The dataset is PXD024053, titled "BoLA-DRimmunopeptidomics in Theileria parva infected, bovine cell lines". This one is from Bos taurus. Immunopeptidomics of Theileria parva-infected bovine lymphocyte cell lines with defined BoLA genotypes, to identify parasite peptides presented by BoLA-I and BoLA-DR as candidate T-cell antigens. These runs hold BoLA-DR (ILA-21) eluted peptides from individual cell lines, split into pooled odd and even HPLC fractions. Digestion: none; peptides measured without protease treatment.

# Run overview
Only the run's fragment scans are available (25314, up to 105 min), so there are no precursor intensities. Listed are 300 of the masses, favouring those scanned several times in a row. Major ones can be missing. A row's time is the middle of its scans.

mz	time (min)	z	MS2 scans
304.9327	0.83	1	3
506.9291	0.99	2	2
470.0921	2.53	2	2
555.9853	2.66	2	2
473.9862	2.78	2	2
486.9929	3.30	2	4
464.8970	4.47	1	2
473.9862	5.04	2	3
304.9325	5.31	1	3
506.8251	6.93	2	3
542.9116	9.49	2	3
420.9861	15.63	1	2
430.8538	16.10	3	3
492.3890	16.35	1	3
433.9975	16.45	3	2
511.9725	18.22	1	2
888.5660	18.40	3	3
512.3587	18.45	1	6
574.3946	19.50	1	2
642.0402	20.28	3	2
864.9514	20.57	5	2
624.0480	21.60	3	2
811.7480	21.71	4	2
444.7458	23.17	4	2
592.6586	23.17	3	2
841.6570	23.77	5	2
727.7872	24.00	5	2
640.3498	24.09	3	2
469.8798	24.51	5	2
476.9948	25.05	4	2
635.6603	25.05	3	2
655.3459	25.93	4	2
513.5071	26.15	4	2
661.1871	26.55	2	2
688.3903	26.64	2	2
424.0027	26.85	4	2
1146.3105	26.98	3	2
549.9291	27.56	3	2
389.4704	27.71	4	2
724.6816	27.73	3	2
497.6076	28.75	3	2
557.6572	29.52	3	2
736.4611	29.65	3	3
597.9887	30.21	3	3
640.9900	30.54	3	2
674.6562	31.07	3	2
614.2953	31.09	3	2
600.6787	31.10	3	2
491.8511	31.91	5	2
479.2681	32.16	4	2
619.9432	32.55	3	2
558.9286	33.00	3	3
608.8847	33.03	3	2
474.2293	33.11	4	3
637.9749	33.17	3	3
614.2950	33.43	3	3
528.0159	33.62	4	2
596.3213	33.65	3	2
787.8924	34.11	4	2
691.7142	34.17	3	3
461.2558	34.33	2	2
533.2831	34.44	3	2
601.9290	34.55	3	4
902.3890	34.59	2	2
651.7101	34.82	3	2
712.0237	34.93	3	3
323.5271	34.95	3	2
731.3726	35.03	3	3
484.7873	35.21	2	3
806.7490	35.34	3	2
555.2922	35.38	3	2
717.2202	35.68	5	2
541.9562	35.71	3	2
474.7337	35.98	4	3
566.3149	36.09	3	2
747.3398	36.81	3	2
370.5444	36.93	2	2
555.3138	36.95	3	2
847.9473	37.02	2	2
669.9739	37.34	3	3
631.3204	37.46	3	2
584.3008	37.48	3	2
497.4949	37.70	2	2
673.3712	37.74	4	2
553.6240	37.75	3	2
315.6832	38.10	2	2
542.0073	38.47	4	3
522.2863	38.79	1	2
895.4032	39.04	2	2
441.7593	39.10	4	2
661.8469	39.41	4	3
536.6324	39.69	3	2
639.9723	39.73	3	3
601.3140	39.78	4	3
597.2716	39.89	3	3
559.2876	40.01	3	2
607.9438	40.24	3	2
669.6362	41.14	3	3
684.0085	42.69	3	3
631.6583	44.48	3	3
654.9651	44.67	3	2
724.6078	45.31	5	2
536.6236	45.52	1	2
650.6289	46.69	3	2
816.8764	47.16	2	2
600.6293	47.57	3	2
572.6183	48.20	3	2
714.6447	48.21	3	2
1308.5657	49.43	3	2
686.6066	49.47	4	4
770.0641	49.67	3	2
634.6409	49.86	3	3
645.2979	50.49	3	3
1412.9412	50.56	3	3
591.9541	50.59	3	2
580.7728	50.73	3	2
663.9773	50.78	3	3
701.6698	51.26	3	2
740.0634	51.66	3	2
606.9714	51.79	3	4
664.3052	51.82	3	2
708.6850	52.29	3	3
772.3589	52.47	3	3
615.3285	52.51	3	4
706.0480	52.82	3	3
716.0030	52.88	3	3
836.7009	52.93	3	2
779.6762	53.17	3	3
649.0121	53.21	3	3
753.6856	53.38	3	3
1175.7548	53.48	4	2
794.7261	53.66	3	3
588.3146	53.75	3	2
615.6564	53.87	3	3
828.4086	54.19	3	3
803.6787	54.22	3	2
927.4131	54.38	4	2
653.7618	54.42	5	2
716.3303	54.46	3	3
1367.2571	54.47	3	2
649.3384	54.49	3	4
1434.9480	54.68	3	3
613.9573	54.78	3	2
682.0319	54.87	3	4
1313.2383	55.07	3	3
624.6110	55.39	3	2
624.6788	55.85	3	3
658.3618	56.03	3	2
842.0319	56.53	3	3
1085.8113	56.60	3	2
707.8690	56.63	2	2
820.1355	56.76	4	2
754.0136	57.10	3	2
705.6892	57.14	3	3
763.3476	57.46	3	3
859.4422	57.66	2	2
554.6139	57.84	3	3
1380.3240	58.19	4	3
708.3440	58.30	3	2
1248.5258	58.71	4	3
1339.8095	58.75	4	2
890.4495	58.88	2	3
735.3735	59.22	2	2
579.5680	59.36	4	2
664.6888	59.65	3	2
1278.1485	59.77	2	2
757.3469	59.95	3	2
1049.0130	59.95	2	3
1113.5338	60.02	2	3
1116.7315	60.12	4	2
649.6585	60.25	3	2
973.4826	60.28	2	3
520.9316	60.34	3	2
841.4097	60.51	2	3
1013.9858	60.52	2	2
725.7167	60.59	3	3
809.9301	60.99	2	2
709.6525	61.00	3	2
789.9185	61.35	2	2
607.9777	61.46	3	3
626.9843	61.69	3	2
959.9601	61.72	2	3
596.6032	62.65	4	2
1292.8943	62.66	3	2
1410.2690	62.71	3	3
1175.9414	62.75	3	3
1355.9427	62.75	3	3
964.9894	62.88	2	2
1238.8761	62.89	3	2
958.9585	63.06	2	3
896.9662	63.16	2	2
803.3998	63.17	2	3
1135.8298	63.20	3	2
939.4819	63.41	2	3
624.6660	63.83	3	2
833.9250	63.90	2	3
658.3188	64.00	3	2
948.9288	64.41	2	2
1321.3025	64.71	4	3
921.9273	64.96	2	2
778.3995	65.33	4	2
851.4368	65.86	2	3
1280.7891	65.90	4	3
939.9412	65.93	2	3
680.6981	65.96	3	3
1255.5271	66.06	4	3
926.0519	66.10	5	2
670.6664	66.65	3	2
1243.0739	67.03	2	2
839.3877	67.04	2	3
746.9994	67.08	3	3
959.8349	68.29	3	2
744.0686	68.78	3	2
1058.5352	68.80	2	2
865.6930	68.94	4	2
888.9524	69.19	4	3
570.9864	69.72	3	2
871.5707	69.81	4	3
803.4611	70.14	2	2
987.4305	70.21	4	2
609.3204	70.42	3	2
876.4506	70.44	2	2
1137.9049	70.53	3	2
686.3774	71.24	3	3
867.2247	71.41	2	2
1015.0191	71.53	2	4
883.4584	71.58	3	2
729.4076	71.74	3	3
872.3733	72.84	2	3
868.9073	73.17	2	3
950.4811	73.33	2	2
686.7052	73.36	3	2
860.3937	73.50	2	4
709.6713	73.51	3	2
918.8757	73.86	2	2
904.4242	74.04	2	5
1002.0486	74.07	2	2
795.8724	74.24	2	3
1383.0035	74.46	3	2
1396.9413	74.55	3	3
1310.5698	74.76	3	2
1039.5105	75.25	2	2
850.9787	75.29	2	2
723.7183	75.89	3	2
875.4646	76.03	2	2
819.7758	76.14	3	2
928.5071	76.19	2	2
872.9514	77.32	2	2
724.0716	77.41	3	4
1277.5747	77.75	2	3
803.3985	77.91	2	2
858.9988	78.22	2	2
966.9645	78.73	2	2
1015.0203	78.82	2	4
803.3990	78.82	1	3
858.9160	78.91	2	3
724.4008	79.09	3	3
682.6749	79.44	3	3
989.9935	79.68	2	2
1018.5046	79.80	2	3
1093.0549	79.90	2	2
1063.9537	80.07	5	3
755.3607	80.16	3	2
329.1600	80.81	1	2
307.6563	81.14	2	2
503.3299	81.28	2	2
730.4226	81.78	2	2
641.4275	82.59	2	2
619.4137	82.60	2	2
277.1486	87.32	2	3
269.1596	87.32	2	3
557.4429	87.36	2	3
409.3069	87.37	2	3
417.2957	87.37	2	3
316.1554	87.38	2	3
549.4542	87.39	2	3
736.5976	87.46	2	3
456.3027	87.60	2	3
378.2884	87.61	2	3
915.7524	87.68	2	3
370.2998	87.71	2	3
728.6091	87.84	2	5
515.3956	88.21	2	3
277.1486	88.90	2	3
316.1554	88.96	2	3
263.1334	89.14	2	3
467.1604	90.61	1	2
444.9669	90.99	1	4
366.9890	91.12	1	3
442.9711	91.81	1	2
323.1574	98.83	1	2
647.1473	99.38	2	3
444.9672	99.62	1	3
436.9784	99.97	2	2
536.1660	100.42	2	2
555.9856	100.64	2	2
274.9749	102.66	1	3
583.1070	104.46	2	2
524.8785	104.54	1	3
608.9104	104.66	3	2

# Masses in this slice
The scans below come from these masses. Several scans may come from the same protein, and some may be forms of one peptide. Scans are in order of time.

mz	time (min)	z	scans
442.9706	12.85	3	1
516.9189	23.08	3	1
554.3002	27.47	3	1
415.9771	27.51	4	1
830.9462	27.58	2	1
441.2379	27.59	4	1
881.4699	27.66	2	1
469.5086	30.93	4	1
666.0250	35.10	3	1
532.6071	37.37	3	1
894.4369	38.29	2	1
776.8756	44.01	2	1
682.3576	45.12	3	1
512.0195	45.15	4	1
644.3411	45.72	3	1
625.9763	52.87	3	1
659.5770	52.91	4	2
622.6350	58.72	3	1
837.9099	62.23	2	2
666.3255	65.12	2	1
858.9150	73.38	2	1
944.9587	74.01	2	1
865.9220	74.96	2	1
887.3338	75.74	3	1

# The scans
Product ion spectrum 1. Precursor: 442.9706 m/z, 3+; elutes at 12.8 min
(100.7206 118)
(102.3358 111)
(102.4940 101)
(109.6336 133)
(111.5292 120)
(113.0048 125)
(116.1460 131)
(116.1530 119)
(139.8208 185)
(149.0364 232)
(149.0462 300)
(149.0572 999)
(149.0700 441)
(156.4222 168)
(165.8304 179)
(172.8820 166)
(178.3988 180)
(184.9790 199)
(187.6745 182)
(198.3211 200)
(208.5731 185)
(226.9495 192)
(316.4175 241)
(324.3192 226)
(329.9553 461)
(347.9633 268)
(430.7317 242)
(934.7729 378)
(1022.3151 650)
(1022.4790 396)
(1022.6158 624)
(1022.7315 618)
Annotated peaks: no assignments
Leading candidate: none found

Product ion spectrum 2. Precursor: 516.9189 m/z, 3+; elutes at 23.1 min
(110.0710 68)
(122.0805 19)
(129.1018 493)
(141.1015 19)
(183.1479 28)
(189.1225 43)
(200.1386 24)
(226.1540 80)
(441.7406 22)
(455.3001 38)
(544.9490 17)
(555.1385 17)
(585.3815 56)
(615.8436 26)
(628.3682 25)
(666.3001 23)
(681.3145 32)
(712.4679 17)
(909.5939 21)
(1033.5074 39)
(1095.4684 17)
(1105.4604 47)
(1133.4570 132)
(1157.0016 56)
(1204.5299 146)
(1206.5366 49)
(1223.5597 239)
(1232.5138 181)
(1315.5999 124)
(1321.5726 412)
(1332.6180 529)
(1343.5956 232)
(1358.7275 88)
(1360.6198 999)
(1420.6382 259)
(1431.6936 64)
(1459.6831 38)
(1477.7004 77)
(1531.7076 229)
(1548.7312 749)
Annotated peaks: no assignments
Leading candidate: unknown

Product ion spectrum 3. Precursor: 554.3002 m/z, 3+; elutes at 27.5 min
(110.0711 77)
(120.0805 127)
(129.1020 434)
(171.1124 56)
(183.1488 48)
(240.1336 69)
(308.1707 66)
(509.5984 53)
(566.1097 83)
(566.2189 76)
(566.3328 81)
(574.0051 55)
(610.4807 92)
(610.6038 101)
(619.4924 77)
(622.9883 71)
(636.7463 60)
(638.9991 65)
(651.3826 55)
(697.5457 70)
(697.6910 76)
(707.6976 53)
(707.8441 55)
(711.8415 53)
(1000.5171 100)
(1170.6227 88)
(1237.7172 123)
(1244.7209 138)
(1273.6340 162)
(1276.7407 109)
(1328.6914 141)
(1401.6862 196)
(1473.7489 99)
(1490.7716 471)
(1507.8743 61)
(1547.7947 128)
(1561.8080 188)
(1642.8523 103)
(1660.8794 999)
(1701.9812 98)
Annotated peaks: precursor (1660.8794), y13 (1490.7716), b13 (1401.6862), y14 (1561.8080), b12 (1273.6340), b9 (1000.5171), y13-NH3 (1473.7489), b11 (1170.6227), Imm-H (110.0711), b3 (308.1707), b2 (171.1124)
Leading candidate: VAHYKKASDGLCQKL
Match probability: 99%
Other possibilities: -
From: Tyrosine-protein kinase (HCK, F1MWN2)

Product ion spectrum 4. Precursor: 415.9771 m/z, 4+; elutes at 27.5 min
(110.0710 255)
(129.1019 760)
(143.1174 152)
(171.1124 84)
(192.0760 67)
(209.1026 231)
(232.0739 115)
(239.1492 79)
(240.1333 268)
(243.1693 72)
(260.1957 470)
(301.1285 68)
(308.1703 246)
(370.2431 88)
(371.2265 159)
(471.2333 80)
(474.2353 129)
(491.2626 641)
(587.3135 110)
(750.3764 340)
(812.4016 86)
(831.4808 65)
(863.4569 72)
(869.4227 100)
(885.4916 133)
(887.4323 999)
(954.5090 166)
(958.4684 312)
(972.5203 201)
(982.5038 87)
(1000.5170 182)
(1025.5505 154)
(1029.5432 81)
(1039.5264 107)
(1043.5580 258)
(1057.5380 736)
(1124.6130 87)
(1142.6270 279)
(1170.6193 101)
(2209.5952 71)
The same neutral mass as scan 3, at another charge and at about the same time. Recurring here: that scan's b2, b3, b9 and b11.
Annotated peaks: b10 (1057.5380), y4 (491.2626), y2 (260.1957), a11 (1142.6270), Imm-H (110.0710), b3 (308.1703), int AH (209.1026), a9 (972.5203), b9 (1000.5170), y3-NH3 (371.2265), a2 (143.1174), b8 (885.4916), y4-NH3 (474.2353), int CQ (232.0739), y5-NH3 (587.3135), b10-H2O (1039.5264), b11 (1170.6193), y3-H2O (370.2431), b9-H2O (982.5038), b2 (171.1124), a10 (1029.5432), b4 (471.2333), y2-NH3 (243.1693), int HY (301.1285)
Leading candidate: VAHYKKASDGLCQKL
Match probability: 99%
Other possibilities: -
From: Tyrosine-protein kinase (HCK, F1MWN2)

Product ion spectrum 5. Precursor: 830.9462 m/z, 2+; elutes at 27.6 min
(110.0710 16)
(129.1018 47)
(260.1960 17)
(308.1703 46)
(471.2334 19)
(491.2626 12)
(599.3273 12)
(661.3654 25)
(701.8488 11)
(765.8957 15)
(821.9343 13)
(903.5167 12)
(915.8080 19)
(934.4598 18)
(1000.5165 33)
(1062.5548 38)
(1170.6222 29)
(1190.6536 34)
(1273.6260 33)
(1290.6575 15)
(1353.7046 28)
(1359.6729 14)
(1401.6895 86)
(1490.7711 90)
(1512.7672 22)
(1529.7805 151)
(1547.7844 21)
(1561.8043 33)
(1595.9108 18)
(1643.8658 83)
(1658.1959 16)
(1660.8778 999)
Same neutral mass as scan 3, at another charge and at about the same time. The peaks in common include scan 3's b3, b9, b11, b12, b13, y13 and y14.
Annotated peaks: precursor (1660.8778), b14 (1529.7805), y13 (1490.7711), b13 (1401.6895), b3 (308.1703), y10 (1062.5548), y11 (1190.6536), y14 (1561.8043), b12 (1273.6260), b9 (1000.5165), b11 (1170.6222), y12 (1353.7046), y6 (661.3654), b14-NH3 (1512.7672), b4 (471.2334), y9 (934.4598), y2 (260.1960), Imm-H (110.0710), precursor-H2O²⁺ (821.9343), b5 (599.3273), y4 (491.2626)
Leading candidate: VAHYKKASDGLCQKL
Match probability: 99%
Other possibilities: -
From: Tyrosine-protein kinase (HCK, F1MWN2)

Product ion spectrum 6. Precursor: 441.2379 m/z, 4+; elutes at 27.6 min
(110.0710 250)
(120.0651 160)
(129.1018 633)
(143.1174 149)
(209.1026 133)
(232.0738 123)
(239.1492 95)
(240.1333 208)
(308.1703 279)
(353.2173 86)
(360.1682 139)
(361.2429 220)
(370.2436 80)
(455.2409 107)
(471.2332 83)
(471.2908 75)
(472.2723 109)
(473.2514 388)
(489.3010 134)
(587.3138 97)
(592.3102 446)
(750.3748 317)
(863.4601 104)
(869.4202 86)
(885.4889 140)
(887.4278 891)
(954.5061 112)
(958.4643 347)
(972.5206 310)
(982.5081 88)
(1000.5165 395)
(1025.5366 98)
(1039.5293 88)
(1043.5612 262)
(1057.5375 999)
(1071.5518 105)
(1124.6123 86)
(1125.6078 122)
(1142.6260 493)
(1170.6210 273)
Compared with scan 4, this peptide measures about 101.04 Da heavier. Shared peaks include that scan's b3, b4, b8, b9, b10 and b11. Shifted by that mass: scan 4's y2 to 361.2429 (y3 here), y4 to 592.3102 (y5 here).
Annotated peaks: b10 (1057.5375), a11 (1142.6260), y5 (592.3102), b9 (1000.5165), int LCQK (473.2514), a9 (972.5206), b3 (308.1703), b11 (1170.6210), Imm-H (110.0710), y3 (361.2429), y1 (120.0651), a2 (143.1174), b8 (885.4889), int CQK (360.1682), y4 (489.3010), int AH (209.1026), int CQ (232.0738), y4-NH3 (472.2723), b10-H2O (1039.5293), b9-H2O (982.5081), b4 (471.2332), int QKL (370.2436), y4-H2O (471.2908)
Leading candidate: VAHYKKASDGLCQKLT
Match probability: 99%
Other possibilities: -
From: Tyrosine-protein kinase (HCK, F1MWN2)

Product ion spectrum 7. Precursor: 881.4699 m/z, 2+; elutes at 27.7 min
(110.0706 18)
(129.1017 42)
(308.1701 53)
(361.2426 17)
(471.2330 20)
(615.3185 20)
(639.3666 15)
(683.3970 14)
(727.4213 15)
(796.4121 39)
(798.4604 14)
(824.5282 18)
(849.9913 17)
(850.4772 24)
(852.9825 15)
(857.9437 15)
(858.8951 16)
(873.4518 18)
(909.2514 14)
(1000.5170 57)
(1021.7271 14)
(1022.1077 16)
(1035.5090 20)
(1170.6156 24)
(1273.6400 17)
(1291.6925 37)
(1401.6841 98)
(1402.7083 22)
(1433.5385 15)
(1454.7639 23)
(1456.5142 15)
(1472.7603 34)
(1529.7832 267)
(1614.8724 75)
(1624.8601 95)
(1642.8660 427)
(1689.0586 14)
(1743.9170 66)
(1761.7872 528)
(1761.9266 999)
Same neutral mass as scan 6, at another charge and at about the same time. Shared peaks include that scan's b3, b4, b9, b11 and y3.
Annotated peaks: precursor (1761.9266), b15 (1642.8660), b14 (1529.7832), b13 (1401.6841), b15-H2O (1624.8601), a15 (1614.8724), b9 (1000.5170), b3 (308.1701), y14²⁺ (796.4121), y12 (1291.6925), b11 (1170.6156), y13 (1454.7639), y10 (1035.5090), b4 (471.2330), Imm-H (110.0706), y3 (361.2426), b12 (1273.6400), b6 (727.4213), b7 (798.4604)
Leading candidate: VAHYKKASDGLCQKLT
Match probability: 99%
Other possibilities: -
From: Tyrosine-protein kinase (HCK, F1MWN2)

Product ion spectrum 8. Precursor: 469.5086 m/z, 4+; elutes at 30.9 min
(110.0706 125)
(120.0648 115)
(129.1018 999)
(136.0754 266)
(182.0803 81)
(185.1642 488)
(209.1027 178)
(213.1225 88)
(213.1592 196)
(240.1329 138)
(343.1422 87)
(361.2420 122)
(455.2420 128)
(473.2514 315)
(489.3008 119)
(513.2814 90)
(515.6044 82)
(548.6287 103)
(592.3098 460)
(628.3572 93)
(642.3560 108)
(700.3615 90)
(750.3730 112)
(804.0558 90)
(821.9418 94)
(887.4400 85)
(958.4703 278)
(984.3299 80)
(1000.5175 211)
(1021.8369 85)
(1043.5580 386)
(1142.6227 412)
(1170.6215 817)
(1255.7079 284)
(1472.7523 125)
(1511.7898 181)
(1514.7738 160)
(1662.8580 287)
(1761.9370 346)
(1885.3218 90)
Relative to scan 6, this peptide measures about 113.08 Da heavier. Recurring here: that scan's y1, y3, y4 and y5. Moved by the same mass: scan 6's b10 to 1170.6215 (b11 here).
Annotated peaks: b11 (1170.6215), a2 (185.1642), y5 (592.3098), a11 (1142.6227), y16 (1761.9370), int LCQK (473.2514), y15 (1662.8580), Imm-Y (136.0754), b2 (213.1592), int AH (209.1027), b14 (1514.7738), Imm-H (110.0706), y3 (361.2420), y4 (489.3008), y1 (120.0648), b12²⁺ (642.3560), b15²⁺ (821.9418)
Leading candidate: LVAHYKKASDGLCQKLT
Match probability: 99%
Other possibilities: -
From: Tyrosine-protein kinase (HCK, F1MWN2)

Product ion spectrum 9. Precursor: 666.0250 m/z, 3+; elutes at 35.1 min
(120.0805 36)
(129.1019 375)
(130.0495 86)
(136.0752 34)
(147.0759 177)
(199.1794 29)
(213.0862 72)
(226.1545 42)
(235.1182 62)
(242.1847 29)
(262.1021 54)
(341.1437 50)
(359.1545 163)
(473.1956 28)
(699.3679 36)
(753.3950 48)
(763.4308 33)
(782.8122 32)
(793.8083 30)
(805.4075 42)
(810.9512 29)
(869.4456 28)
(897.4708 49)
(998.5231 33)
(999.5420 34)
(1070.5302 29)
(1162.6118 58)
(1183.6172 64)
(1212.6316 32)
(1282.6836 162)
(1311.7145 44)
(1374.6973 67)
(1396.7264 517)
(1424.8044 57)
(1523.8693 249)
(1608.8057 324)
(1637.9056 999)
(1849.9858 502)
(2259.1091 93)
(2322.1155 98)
Annotated peaks: b14 (1637.9056), b16 (1849.9858), b13 (1523.8693), y1 (147.0759), y3 (359.1545), y1-NH3 (130.0495), int PD (213.0862), int PH (235.1182), b12 (1424.8044), y2 (262.1021), y3-H2O (341.1437), b6 (753.3950), b11 (1311.7145), int KP (226.1545), Imm-Y (136.0752), b14-NH3²⁺ (810.9512), b2 (242.1847), y4 (473.1956)
Leading candidate: LKPHYNVTTTRLVNPDQ
Match probability: 99%
Other possibilities: -
From: Maternal embryonic leucine zipper kinase (MELK, A9Q1J5)

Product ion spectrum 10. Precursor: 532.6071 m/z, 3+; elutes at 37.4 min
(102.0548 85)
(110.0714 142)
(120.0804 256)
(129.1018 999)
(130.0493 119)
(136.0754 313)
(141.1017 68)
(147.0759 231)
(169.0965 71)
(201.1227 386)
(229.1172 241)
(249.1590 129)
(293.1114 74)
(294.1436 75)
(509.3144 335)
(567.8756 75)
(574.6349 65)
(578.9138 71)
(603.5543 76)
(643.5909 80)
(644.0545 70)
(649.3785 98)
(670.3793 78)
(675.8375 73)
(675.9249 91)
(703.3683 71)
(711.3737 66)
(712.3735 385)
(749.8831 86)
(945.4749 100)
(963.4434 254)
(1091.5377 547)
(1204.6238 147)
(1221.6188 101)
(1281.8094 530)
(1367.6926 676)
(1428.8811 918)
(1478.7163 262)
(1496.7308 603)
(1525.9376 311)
Annotated peaks: y12 (1367.6926), y13 (1496.7308), y10 (1091.5377), a2 (201.1227), Imm-Y (136.0754), y13-H2O (1478.7163), Imm-F (120.0804), y9 (963.4434), b2 (229.1172), y1 (147.0759), y11 (1204.6238), y1-NH3 (130.0493), Imm-E (102.0548), y2 (294.1436), int EY (293.1114), y12-NH3²⁺ (675.8375)
Leading candidate: VEYIKADKNGPSFQ
Match probability: 99%
Other possibilities: -
From: Vacuolar protein sorting 13 homolog C (VPS13C, E1BPX1)

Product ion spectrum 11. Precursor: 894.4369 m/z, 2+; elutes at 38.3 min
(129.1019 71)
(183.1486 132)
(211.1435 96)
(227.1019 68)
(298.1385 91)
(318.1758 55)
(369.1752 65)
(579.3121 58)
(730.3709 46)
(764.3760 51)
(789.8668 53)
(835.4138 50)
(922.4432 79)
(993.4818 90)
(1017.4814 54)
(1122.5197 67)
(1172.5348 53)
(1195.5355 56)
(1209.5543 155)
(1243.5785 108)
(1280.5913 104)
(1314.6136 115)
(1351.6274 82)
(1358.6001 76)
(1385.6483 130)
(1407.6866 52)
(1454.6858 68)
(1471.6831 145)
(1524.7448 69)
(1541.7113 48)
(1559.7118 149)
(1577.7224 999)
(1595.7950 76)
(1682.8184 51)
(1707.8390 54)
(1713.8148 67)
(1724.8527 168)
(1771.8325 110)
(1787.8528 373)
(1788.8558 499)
Annotated peaks: y17 (1577.7224), precursor+i (1788.8558), precursor (1787.8528), y13 (1209.5543), y17-H2O (1559.7118), a2 (183.1486), y14 (1280.5913), b2 (211.1435), int PEA (298.1385), y11 (993.4818), y15 (1351.6274), y10 (922.4432), b17 (1595.7950), b16 (1524.7448), int PE (227.1019), y12 (1122.5197), int PEAA (369.1752), b6 (579.3121), b18 (1682.8184), y8 (764.3760), y9 (835.4138)
Leading candidate: PLPEAASEASATKEAAASS
Match probability: 99%
Other possibilities: -
From: Mitochondrial intermembrane space import and assembly protein 40 (CHCHD4, Q2KHZ4)

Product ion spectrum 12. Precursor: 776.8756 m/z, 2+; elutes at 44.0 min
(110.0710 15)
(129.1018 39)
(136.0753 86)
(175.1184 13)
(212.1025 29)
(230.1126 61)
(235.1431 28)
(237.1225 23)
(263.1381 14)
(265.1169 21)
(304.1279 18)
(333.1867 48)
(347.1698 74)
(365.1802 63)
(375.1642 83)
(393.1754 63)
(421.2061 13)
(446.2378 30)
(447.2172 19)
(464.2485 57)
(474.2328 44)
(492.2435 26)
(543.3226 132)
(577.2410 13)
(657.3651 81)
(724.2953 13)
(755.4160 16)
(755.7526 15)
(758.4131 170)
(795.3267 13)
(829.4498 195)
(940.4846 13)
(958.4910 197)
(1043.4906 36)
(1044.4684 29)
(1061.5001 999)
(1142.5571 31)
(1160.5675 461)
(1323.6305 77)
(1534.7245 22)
Annotated peaks: y10 (1061.5001), y11 (1160.5675), y9 (958.4910), y8 (829.4498), y7 (758.4131), y5 (543.3226), Imm-Y (136.0753), b4-H2O (375.1642), y6 (657.3651), y12 (1323.6305), b4 (393.1754), a4 (365.1802), b3 (230.1126), a5 (464.2485), y3 (333.1867), b5-H2O (474.2328), y10-H2O (1043.4906), y11-H2O (1142.5571), y10-NH3 (1044.4684), b3-H2O (212.1025), int YV-CO (235.1431), b5 (492.2435), int TY-CO (237.1225), int TY (265.1169), int YV (263.1381), b8 (795.3267), b6-H2O (577.2410), y9-H2O (940.4846), int GTYV (421.2061), y1 (175.1184), b7 (724.2953)
Leading candidate: AGTYVCEATNPIGTR
Match probability: 99%
Other possibilities: -
From: Nectin-1 (NECTIN1, A0AAA9SIV1)

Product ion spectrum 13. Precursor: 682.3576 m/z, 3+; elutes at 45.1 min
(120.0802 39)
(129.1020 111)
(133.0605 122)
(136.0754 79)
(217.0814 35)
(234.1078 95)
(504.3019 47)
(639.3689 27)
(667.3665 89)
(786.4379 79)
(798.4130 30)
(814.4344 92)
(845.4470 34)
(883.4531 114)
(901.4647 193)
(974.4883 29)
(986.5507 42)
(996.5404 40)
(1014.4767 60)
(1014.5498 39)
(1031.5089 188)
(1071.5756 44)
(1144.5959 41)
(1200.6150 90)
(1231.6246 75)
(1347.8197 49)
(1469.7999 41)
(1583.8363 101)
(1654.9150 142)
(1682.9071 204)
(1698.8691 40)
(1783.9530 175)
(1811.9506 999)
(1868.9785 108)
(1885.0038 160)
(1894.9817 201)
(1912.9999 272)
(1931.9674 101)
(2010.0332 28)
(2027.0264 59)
Annotated peaks: b15 (1811.9506), b16 (1912.9999), b14 (1682.9071), b16-H2O (1894.9817), b7 (901.4647), y9 (1031.5089), a15 (1783.9530), a16 (1885.0038), a14 (1654.9150), y1 (133.0605), b7-H2O (883.4531), b13 (1583.8363), y16 (1931.9674), y2 (234.1078), b6 (814.4344), b10 (1200.6150), b5 (667.3665), Imm-Y (136.0754), a6 (786.4379), y11 (1231.6246), y9-NH3 (1014.4767), b4 (504.3019), b9 (1071.5756), a8 (986.5507), b12 (1469.7999), y10 (1144.5959), b8-H2O (996.5404), b8 (1014.5498), Imm-F (120.0802), y2-NH3 (217.0814), y7 (845.4470), y8 (974.4883), a5 (639.3689)
Leading candidate: IPRHYFSLGEIRNVETN
Match probability: 99%
Other possibilities: -
From: Polypeptide N-acetylgalactosaminyltransferase 1 (GALNT1, Q07537)

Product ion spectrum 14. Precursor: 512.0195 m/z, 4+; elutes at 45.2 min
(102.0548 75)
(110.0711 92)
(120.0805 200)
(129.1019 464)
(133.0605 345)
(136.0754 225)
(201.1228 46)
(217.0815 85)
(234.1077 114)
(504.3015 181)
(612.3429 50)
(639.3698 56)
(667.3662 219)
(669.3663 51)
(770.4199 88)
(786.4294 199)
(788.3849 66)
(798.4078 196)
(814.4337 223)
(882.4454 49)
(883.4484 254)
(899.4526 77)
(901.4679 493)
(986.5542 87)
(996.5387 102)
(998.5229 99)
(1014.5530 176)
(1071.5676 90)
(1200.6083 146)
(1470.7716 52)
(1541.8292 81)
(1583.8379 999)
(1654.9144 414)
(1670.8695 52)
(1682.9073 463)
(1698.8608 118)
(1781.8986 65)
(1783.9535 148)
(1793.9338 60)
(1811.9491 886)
The same neutral mass as scan 13, at another charge and at about the same time. Shared peaks include that scan's b8, b9, b10, b13, b14, b15, y1 and y2.
Annotated peaks: b13 (1583.8379), b15 (1811.9491), b7 (901.4679), b14 (1682.9073), a14 (1654.9144), y1 (133.0605), b7-H2O (883.4484), Imm-Y (136.0754), b6 (814.4337), b5 (667.3662), Imm-F (120.0805), b4 (504.3015), b8 (1014.5530), a15 (1783.9535), b10 (1200.6083), y2 (234.1077), b8-H2O (996.5387), Imm-H (110.0711), b9 (1071.5676), a8 (986.5542), y2-NH3 (217.0815), Imm-E (102.0548), int PRHYFS (788.3849), b15-H2O (1793.9338), a5 (639.3698), int SL (201.1228)
Leading candidate: IPRHYFSLGEIRNVETN
Match probability: 99%
Other possibilities: -
From: Polypeptide N-acetylgalactosaminyltransferase 1 (GALNT1, Q07537)

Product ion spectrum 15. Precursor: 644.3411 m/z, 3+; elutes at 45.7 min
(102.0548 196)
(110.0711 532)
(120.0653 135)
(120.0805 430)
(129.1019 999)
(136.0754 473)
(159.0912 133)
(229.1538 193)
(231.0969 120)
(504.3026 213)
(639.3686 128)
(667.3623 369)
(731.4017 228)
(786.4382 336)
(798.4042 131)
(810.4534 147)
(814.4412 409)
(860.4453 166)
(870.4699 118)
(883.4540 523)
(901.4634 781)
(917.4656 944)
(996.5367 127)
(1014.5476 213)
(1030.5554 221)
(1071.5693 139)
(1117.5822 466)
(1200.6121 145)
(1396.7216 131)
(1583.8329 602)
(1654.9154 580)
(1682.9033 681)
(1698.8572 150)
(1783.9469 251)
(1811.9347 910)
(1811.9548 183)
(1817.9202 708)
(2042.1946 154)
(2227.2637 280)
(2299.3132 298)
Relative to scan 14, the neutral mass is about 114.05 Da lighter. Shared peaks include scan 14's b6, b7, b8, b9, b10, b13, b14 and b15. Shifted by that mass: scan 14's y2 to 120.0653 (y1 here).
Annotated peaks: y8 (917.4656), b7 (901.4634), y15 (1817.9202), b14 (1682.9033), b13 (1583.8329), a14 (1654.9154), Imm-H (110.0711), b7-H2O (883.4540), Imm-Y (136.0754), y10 (1117.5822), Imm-F (120.0805), b6 (814.4412), b5 (667.3623), a6 (786.4382), a15 (1783.9469), y6 (731.4017), y9 (1030.5554), b4 (504.3026), b8 (1014.5476), y1-H2O (102.0548), b15 (1811.9548), y7 (860.4453), b10 (1200.6121), b9 (1071.5693), y1 (120.0653), a5 (639.3686), b8-H2O (996.5367), y2-H2O (231.0969)
Leading candidate: IPRHYFSLGEIRNVET
Match probability: 99%
Other possibilities: -
From: Polypeptide N-acetylgalactosaminyltransferase 1 (GALNT1, Q07537)

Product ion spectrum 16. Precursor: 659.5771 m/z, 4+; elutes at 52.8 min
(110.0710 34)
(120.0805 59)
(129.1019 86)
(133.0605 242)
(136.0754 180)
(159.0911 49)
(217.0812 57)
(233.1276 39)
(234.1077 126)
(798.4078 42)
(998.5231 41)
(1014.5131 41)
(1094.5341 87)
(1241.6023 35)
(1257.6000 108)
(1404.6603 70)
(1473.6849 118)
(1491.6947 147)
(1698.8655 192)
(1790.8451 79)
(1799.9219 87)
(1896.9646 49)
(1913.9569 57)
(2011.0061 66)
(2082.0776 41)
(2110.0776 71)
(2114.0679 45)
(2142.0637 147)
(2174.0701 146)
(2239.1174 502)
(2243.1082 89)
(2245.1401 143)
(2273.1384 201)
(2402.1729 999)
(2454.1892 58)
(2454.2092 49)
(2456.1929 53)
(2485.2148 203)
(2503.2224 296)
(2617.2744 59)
Against scan 13, the neutral mass is about 590.23 Da heavier. The peaks in common include that scan's y1 and y2. Shifted by that mass: that scan's b4 to 1094.5341 (b9 here), b5 to 1257.6000 (b10 here), b6 to 1404.6603 (b11 here), b7 to 1491.6947 (b12 here), b10 to 1790.8451 (b15 here).
Annotated peaks: b20 (2402.1729), b21 (2503.2224), y1 (133.0605), b21-H2O (2485.2148), b19 (2273.1384), Imm-Y (136.0754), b12 (1491.6947), b18 (2174.0701), a19 (2245.1401), y2 (234.1077), b12-H2O (1473.6849), b10 (1257.6000), y19-NH3 (2243.1082), b9 (1094.5341), b15 (1790.8451), b11 (1404.6603), Imm-F (120.0805), y16-H2O (1913.9569), y2-NH3 (217.0812), y21-H2O (2454.2092), y17-NH3²⁺ (1014.5131), a2 (233.1276), Imm-H (110.0710)
Leading candidate: YPDSQIPRHYFSLGEIRNVETN
Match probability: 90%
Other possibilities: -
From: Polypeptide N-acetylgalactosaminyltransferase 1 (GALNT1, Q07537)

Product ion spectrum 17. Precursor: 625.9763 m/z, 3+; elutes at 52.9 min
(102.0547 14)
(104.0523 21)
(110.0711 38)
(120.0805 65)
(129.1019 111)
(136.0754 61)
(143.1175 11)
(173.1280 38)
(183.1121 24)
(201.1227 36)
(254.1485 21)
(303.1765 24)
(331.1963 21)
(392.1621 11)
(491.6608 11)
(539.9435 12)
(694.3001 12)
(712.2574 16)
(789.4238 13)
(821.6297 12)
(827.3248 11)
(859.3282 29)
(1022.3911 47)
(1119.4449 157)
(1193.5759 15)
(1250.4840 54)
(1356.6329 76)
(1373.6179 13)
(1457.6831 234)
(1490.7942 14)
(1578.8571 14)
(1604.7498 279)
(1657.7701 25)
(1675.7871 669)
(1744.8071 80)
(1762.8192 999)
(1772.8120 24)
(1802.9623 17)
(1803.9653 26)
Annotated peaks: y14 (1762.8192), y13 (1675.7871), y12 (1604.7498), y11 (1457.6831), y14-H2O (1744.8071), y10 (1356.6329), Imm-F (120.0805), Imm-Y (136.0754), a2 (173.1280), b2 (201.1227), y13-H2O (1657.7701), b2-H2O (183.1121), y2 (303.1765), b3-H2O (254.1485), Imm-M (104.0523), y9 (1193.5759), Imm-E (102.0547), y5 (694.3001)
Leading candidate: ISAFTYERTLMMEQR
Match probability: 99%
Other possibilities: -
From: Solute carrier family 12 member 7 (SLC12A7, A0AAA9SNA1)

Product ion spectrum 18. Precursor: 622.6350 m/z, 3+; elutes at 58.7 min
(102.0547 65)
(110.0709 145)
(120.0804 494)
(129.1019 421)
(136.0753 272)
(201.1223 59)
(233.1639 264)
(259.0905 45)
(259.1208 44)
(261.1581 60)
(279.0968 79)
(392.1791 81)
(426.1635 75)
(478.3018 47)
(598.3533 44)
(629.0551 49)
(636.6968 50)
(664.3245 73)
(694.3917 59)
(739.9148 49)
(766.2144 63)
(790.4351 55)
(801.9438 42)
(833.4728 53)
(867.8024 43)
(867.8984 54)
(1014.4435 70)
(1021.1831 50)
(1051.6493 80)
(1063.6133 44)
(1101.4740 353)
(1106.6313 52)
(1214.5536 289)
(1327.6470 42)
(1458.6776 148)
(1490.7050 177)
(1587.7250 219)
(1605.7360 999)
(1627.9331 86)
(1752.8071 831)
Annotated peaks: y13 (1605.7360), y14 (1752.8071), Imm-F (120.0804), y9 (1101.4740), y10 (1214.5536), Imm-Y (136.0753), a2 (233.1639), y13-H2O (1587.7250), y12 (1490.7050), Imm-H (110.0709), int DYI (392.1791), int DY (279.0968), int FDY (426.1635), y11²⁺ (664.3245), y8 (1014.4435), Imm-E (102.0547), b2 (261.1581), int IS (201.1223), y14-H2O²⁺ (867.8984), y2-H2O (259.0905), y11 (1327.6470)
Leading candidate: LFDYIISHDRLSEEE
Match probability: 99%
Other possibilities: -
From: Maternal embryonic leucine zipper kinase (MELK, A9Q1J5)

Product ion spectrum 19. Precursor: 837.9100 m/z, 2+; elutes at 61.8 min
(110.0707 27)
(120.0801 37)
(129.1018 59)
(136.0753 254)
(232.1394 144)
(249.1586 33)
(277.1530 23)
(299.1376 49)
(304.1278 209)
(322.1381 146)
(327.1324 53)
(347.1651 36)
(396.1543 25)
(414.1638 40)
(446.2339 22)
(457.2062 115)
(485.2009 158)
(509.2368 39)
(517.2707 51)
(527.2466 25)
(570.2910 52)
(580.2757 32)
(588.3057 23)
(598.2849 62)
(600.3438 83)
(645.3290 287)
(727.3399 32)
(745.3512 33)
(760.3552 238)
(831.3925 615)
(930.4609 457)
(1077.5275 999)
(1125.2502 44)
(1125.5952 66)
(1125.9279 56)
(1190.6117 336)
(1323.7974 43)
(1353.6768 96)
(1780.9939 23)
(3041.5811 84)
Annotated peaks: y11 (1077.5275), y9 (831.3925), y10 (930.4609), y12 (1190.6117), y7 (645.3290), Imm-Y (136.0753), y8 (760.3552), b3-H2O (304.1278), b4 (485.2009), b3 (322.1381), y2 (232.1394), a4 (457.2062), y13 (1353.6768), b5 (598.2849), int YY (327.1324), y6-H2O (570.2910), y5 (517.2707), int YY-CO (299.1376), int SYY (414.1638), Imm-F (120.0801), y3 (347.1651), b6 (745.3512), int YI-CO (249.1586), b5-H2O (580.2757), b6-H2O (727.3399), int SYYI (527.2466), int SYY-H2O (396.1543), y6 (588.3057), int YI (277.1530), y4 (446.2339)
Leading candidate: ASYYIFVADGAAVDGR
Match probability: 99%
Other possibilities: -
From: Ferric-chelate reductase 1 (FRRS1, A2VE04)

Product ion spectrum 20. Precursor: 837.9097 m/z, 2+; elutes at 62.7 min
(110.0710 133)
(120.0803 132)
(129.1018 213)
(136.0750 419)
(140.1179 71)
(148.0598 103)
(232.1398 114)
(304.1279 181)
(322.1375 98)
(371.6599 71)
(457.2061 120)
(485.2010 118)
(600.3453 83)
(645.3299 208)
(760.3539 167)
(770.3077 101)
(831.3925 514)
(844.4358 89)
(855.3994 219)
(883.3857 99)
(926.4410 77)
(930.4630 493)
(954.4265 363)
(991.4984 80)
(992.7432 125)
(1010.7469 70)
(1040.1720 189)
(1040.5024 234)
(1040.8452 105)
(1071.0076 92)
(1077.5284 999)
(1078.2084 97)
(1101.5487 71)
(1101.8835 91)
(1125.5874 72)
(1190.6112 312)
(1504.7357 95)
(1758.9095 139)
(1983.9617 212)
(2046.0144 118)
The same precursor as scan 19. Recurring here: that scan's b4, y2, y7, y8, y9, y10, y11 and y12.
Annotated peaks: y11 (1077.5284), y9 (831.3925), y10 (930.4630), Imm-Y (136.0750), y12 (1190.6112), y7 (645.3299), b3-H2O (304.1279), y8 (760.3539), Imm-F (120.0803), a4 (457.2061), b4 (485.2010), y2 (232.1398), b3 (322.1375)
Leading candidate: ASYYIFVADGAAVDGR
Match probability: 99%
Other possibilities: -
From: Ferric-chelate reductase 1 (FRRS1, A2VE04)

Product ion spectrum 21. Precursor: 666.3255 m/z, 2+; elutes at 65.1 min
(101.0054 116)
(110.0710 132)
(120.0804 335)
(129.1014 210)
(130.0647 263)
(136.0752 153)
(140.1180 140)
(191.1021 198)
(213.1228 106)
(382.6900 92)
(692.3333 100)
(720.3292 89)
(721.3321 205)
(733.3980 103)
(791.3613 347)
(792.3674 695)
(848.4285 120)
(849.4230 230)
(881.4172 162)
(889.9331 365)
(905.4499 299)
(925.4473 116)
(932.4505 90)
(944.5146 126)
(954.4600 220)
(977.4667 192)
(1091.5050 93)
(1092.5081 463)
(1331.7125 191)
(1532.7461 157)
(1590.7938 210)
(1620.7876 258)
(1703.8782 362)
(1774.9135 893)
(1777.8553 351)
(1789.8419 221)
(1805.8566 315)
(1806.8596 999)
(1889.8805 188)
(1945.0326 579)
Annotated peaks: no assignments
Leading candidate: no reliable match
Seems to contain ions of: DGRDYLALNEDLRSWTA/3 at m/z 665.66, with y2 (191.1021), b6 (720.3292), y6 (733.3980), y7 (848.4285), y8 (977.4667), y9 (1091.5050)

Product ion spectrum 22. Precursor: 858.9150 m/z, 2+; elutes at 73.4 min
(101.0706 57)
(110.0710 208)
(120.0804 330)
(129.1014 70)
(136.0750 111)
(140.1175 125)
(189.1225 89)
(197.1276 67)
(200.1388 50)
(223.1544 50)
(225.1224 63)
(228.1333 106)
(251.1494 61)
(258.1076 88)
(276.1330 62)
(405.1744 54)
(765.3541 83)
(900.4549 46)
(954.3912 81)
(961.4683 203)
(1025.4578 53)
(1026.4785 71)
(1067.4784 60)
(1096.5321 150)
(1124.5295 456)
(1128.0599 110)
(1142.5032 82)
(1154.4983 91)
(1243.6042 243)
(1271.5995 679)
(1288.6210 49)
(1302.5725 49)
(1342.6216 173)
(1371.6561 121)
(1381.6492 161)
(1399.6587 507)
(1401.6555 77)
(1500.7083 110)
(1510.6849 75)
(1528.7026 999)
Annotated peaks: b13 (1528.7026), b11 (1271.5995), b12 (1399.6587), b10 (1124.5295), Imm-F (120.0804), a11 (1243.6042), b9 (961.4683), y11 (1342.6216), b12-H2O (1381.6492), a10 (1096.5321), a12 (1371.6561), Imm-Y (136.0750), a13 (1500.7083), b3 (228.1333), y2 (189.1225), int QE (258.1076), y9 (1142.5032), b13-H2O (1510.6849), int FQ (276.1330), Imm-Q (101.0706), int FQE (405.1744), a3 (200.1388)
Leading candidate: GGLFSIDRDYFQEIG
Match probability: 99%
Other possibilities: -
From: Polypeptide N-acetylgalactosaminyltransferase 1 (GALNT1, Q07537)

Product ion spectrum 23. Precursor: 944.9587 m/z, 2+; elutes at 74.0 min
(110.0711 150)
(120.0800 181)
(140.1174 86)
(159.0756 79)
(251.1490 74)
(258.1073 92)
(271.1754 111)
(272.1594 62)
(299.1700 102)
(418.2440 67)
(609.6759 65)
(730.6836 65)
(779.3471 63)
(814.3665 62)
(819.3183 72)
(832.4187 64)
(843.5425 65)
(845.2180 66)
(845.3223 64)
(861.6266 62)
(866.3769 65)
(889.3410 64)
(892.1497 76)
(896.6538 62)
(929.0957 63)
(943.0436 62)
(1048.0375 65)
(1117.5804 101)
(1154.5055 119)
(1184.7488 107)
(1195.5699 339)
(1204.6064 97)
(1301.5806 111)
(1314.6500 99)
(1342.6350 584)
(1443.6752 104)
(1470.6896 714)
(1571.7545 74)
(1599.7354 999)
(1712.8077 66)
Annotated peaks: b14 (1599.7354), b13 (1470.6896), b12 (1342.6350), b11 (1195.5699), Imm-F (120.0800), a4 (271.1754), y12 (1443.6752), b4 (299.1700), int QE (258.1073), y2-H2O (159.0756), b15 (1712.8077), y3-H2O (272.1594)
Leading candidate: AGGLFSIDRDYFQEIGT
Match probability: 90%
Other possibilities: -
From: Polypeptide N-acetylgalactosaminyltransferase 1 (GALNT1, Q07537)

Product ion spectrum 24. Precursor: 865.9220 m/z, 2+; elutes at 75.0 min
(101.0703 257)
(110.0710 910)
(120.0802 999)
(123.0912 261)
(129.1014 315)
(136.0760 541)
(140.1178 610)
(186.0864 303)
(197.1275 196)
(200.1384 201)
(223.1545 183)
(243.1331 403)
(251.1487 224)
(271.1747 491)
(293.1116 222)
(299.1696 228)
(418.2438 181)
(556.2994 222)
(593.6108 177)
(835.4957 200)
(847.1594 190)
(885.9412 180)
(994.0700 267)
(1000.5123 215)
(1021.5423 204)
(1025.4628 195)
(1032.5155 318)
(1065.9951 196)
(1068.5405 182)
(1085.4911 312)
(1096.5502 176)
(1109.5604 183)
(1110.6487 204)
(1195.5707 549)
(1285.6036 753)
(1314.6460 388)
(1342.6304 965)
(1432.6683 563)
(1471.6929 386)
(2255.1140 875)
Compared with scan 23, the neutral mass is about 158.07 Da lighter. Shared peaks include that scan's b4, b11 and b12. Shifted by that mass: scan 23's y12 to 1285.6036 (y10 here).
Annotated peaks: Imm-F (120.0802), b12 (1342.6304), y10 (1285.6036), y11 (1432.6683), b11 (1195.5707), Imm-Y (136.0760), a4 (271.1747), y2-H2O (243.1331), a12 (1314.6460), b10 (1032.5155), y8 (1085.4911), b3 (186.0864), a2 (101.0703), b4 (299.1696)
Leading candidate: AGGLFSIDRDYFQEI
Match probability: 99%
Other possibilities: -
From: Polypeptide N-acetylgalactosaminyltransferase 1 (GALNT1, Q07537)

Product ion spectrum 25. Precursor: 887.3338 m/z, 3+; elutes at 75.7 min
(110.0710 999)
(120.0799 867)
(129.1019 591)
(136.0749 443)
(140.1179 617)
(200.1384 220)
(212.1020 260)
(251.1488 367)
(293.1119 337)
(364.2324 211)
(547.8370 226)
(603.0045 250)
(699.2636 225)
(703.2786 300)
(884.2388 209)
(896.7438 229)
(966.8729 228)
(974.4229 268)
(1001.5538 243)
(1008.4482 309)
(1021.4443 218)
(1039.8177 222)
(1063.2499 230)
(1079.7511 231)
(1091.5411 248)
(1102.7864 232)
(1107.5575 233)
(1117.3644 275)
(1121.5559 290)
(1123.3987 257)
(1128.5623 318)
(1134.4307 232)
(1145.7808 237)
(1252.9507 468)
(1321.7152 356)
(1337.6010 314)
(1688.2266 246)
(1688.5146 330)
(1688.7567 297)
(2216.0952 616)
Annotated peaks: no assignments
Leading candidate: no reliable match

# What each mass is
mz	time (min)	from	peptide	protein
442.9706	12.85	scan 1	no label	-
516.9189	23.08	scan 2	no label	-
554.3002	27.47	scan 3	VAHYKKASDGLCQKL	HCK
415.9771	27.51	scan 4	VAHYKKASDGLCQKL	HCK
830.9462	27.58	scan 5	VAHYKKASDGLCQKL	HCK
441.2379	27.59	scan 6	VAHYKKASDGLCQKLT	HCK
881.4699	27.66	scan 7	VAHYKKASDGLCQKLT	HCK
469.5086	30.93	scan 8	LVAHYKKASDGLCQKLT	HCK
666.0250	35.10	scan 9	LKPHYNVTTTRLVNPDQ	MELK
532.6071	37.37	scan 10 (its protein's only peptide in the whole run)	VEYIKADKNGPSFQ	VPS13C (rests on one peptide)
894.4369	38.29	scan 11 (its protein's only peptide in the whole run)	PLPEAASEASATKEAAASS	CHCHD4 (rests on one peptide)
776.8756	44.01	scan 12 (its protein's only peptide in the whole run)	AGTYVCEATNPIGTR	NECTIN1 (rests on one peptide)
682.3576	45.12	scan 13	IPRHYFSLGEIRNVETN	GALNT1
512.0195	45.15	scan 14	IPRHYFSLGEIRNVETN	GALNT1
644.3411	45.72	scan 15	IPRHYFSLGEIRNVET	GALNT1
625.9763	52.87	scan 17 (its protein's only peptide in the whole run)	ISAFTYERTLMMEQR	SLC12A7 (rests on one peptide)
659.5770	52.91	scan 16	YPDSQIPRHYFSLGEIRNVETN	GALNT1
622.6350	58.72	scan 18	LFDYIISHDRLSEEE	MELK
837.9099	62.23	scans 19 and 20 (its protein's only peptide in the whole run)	ASYYIFVADGAAVDGR	FRRS1 (rests on one peptide)
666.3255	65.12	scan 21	no label	-
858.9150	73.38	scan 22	GGLFSIDRDYFQEIG	GALNT1
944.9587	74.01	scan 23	AGGLFSIDRDYFQEIGT	GALNT1
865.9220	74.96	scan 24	AGGLFSIDRDYFQEI	GALNT1
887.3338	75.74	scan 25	no label	-

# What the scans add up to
- Scans 3, 4, 5, 6, 7 and 8: 3 peptides of Tyrosine-protein kinase (HCK, F1MWN2). These scans cover residues 221-237 of its 525 residues.
- Scans 9 and 18: 2 peptides of Maternal embryonic leucine zipper kinase (MELK, A9Q1J5). These scans cover residues 94-108 and 556-572 of its 650 residues.
- Scans 13, 14, 15, 16, 22, 23 and 24: 6 peptides of Polypeptide N-acetylgalactosaminyltransferase 1 (GALNT1, Q07537). These scans cover residues 292-308 and 419-440 of its 559 residues.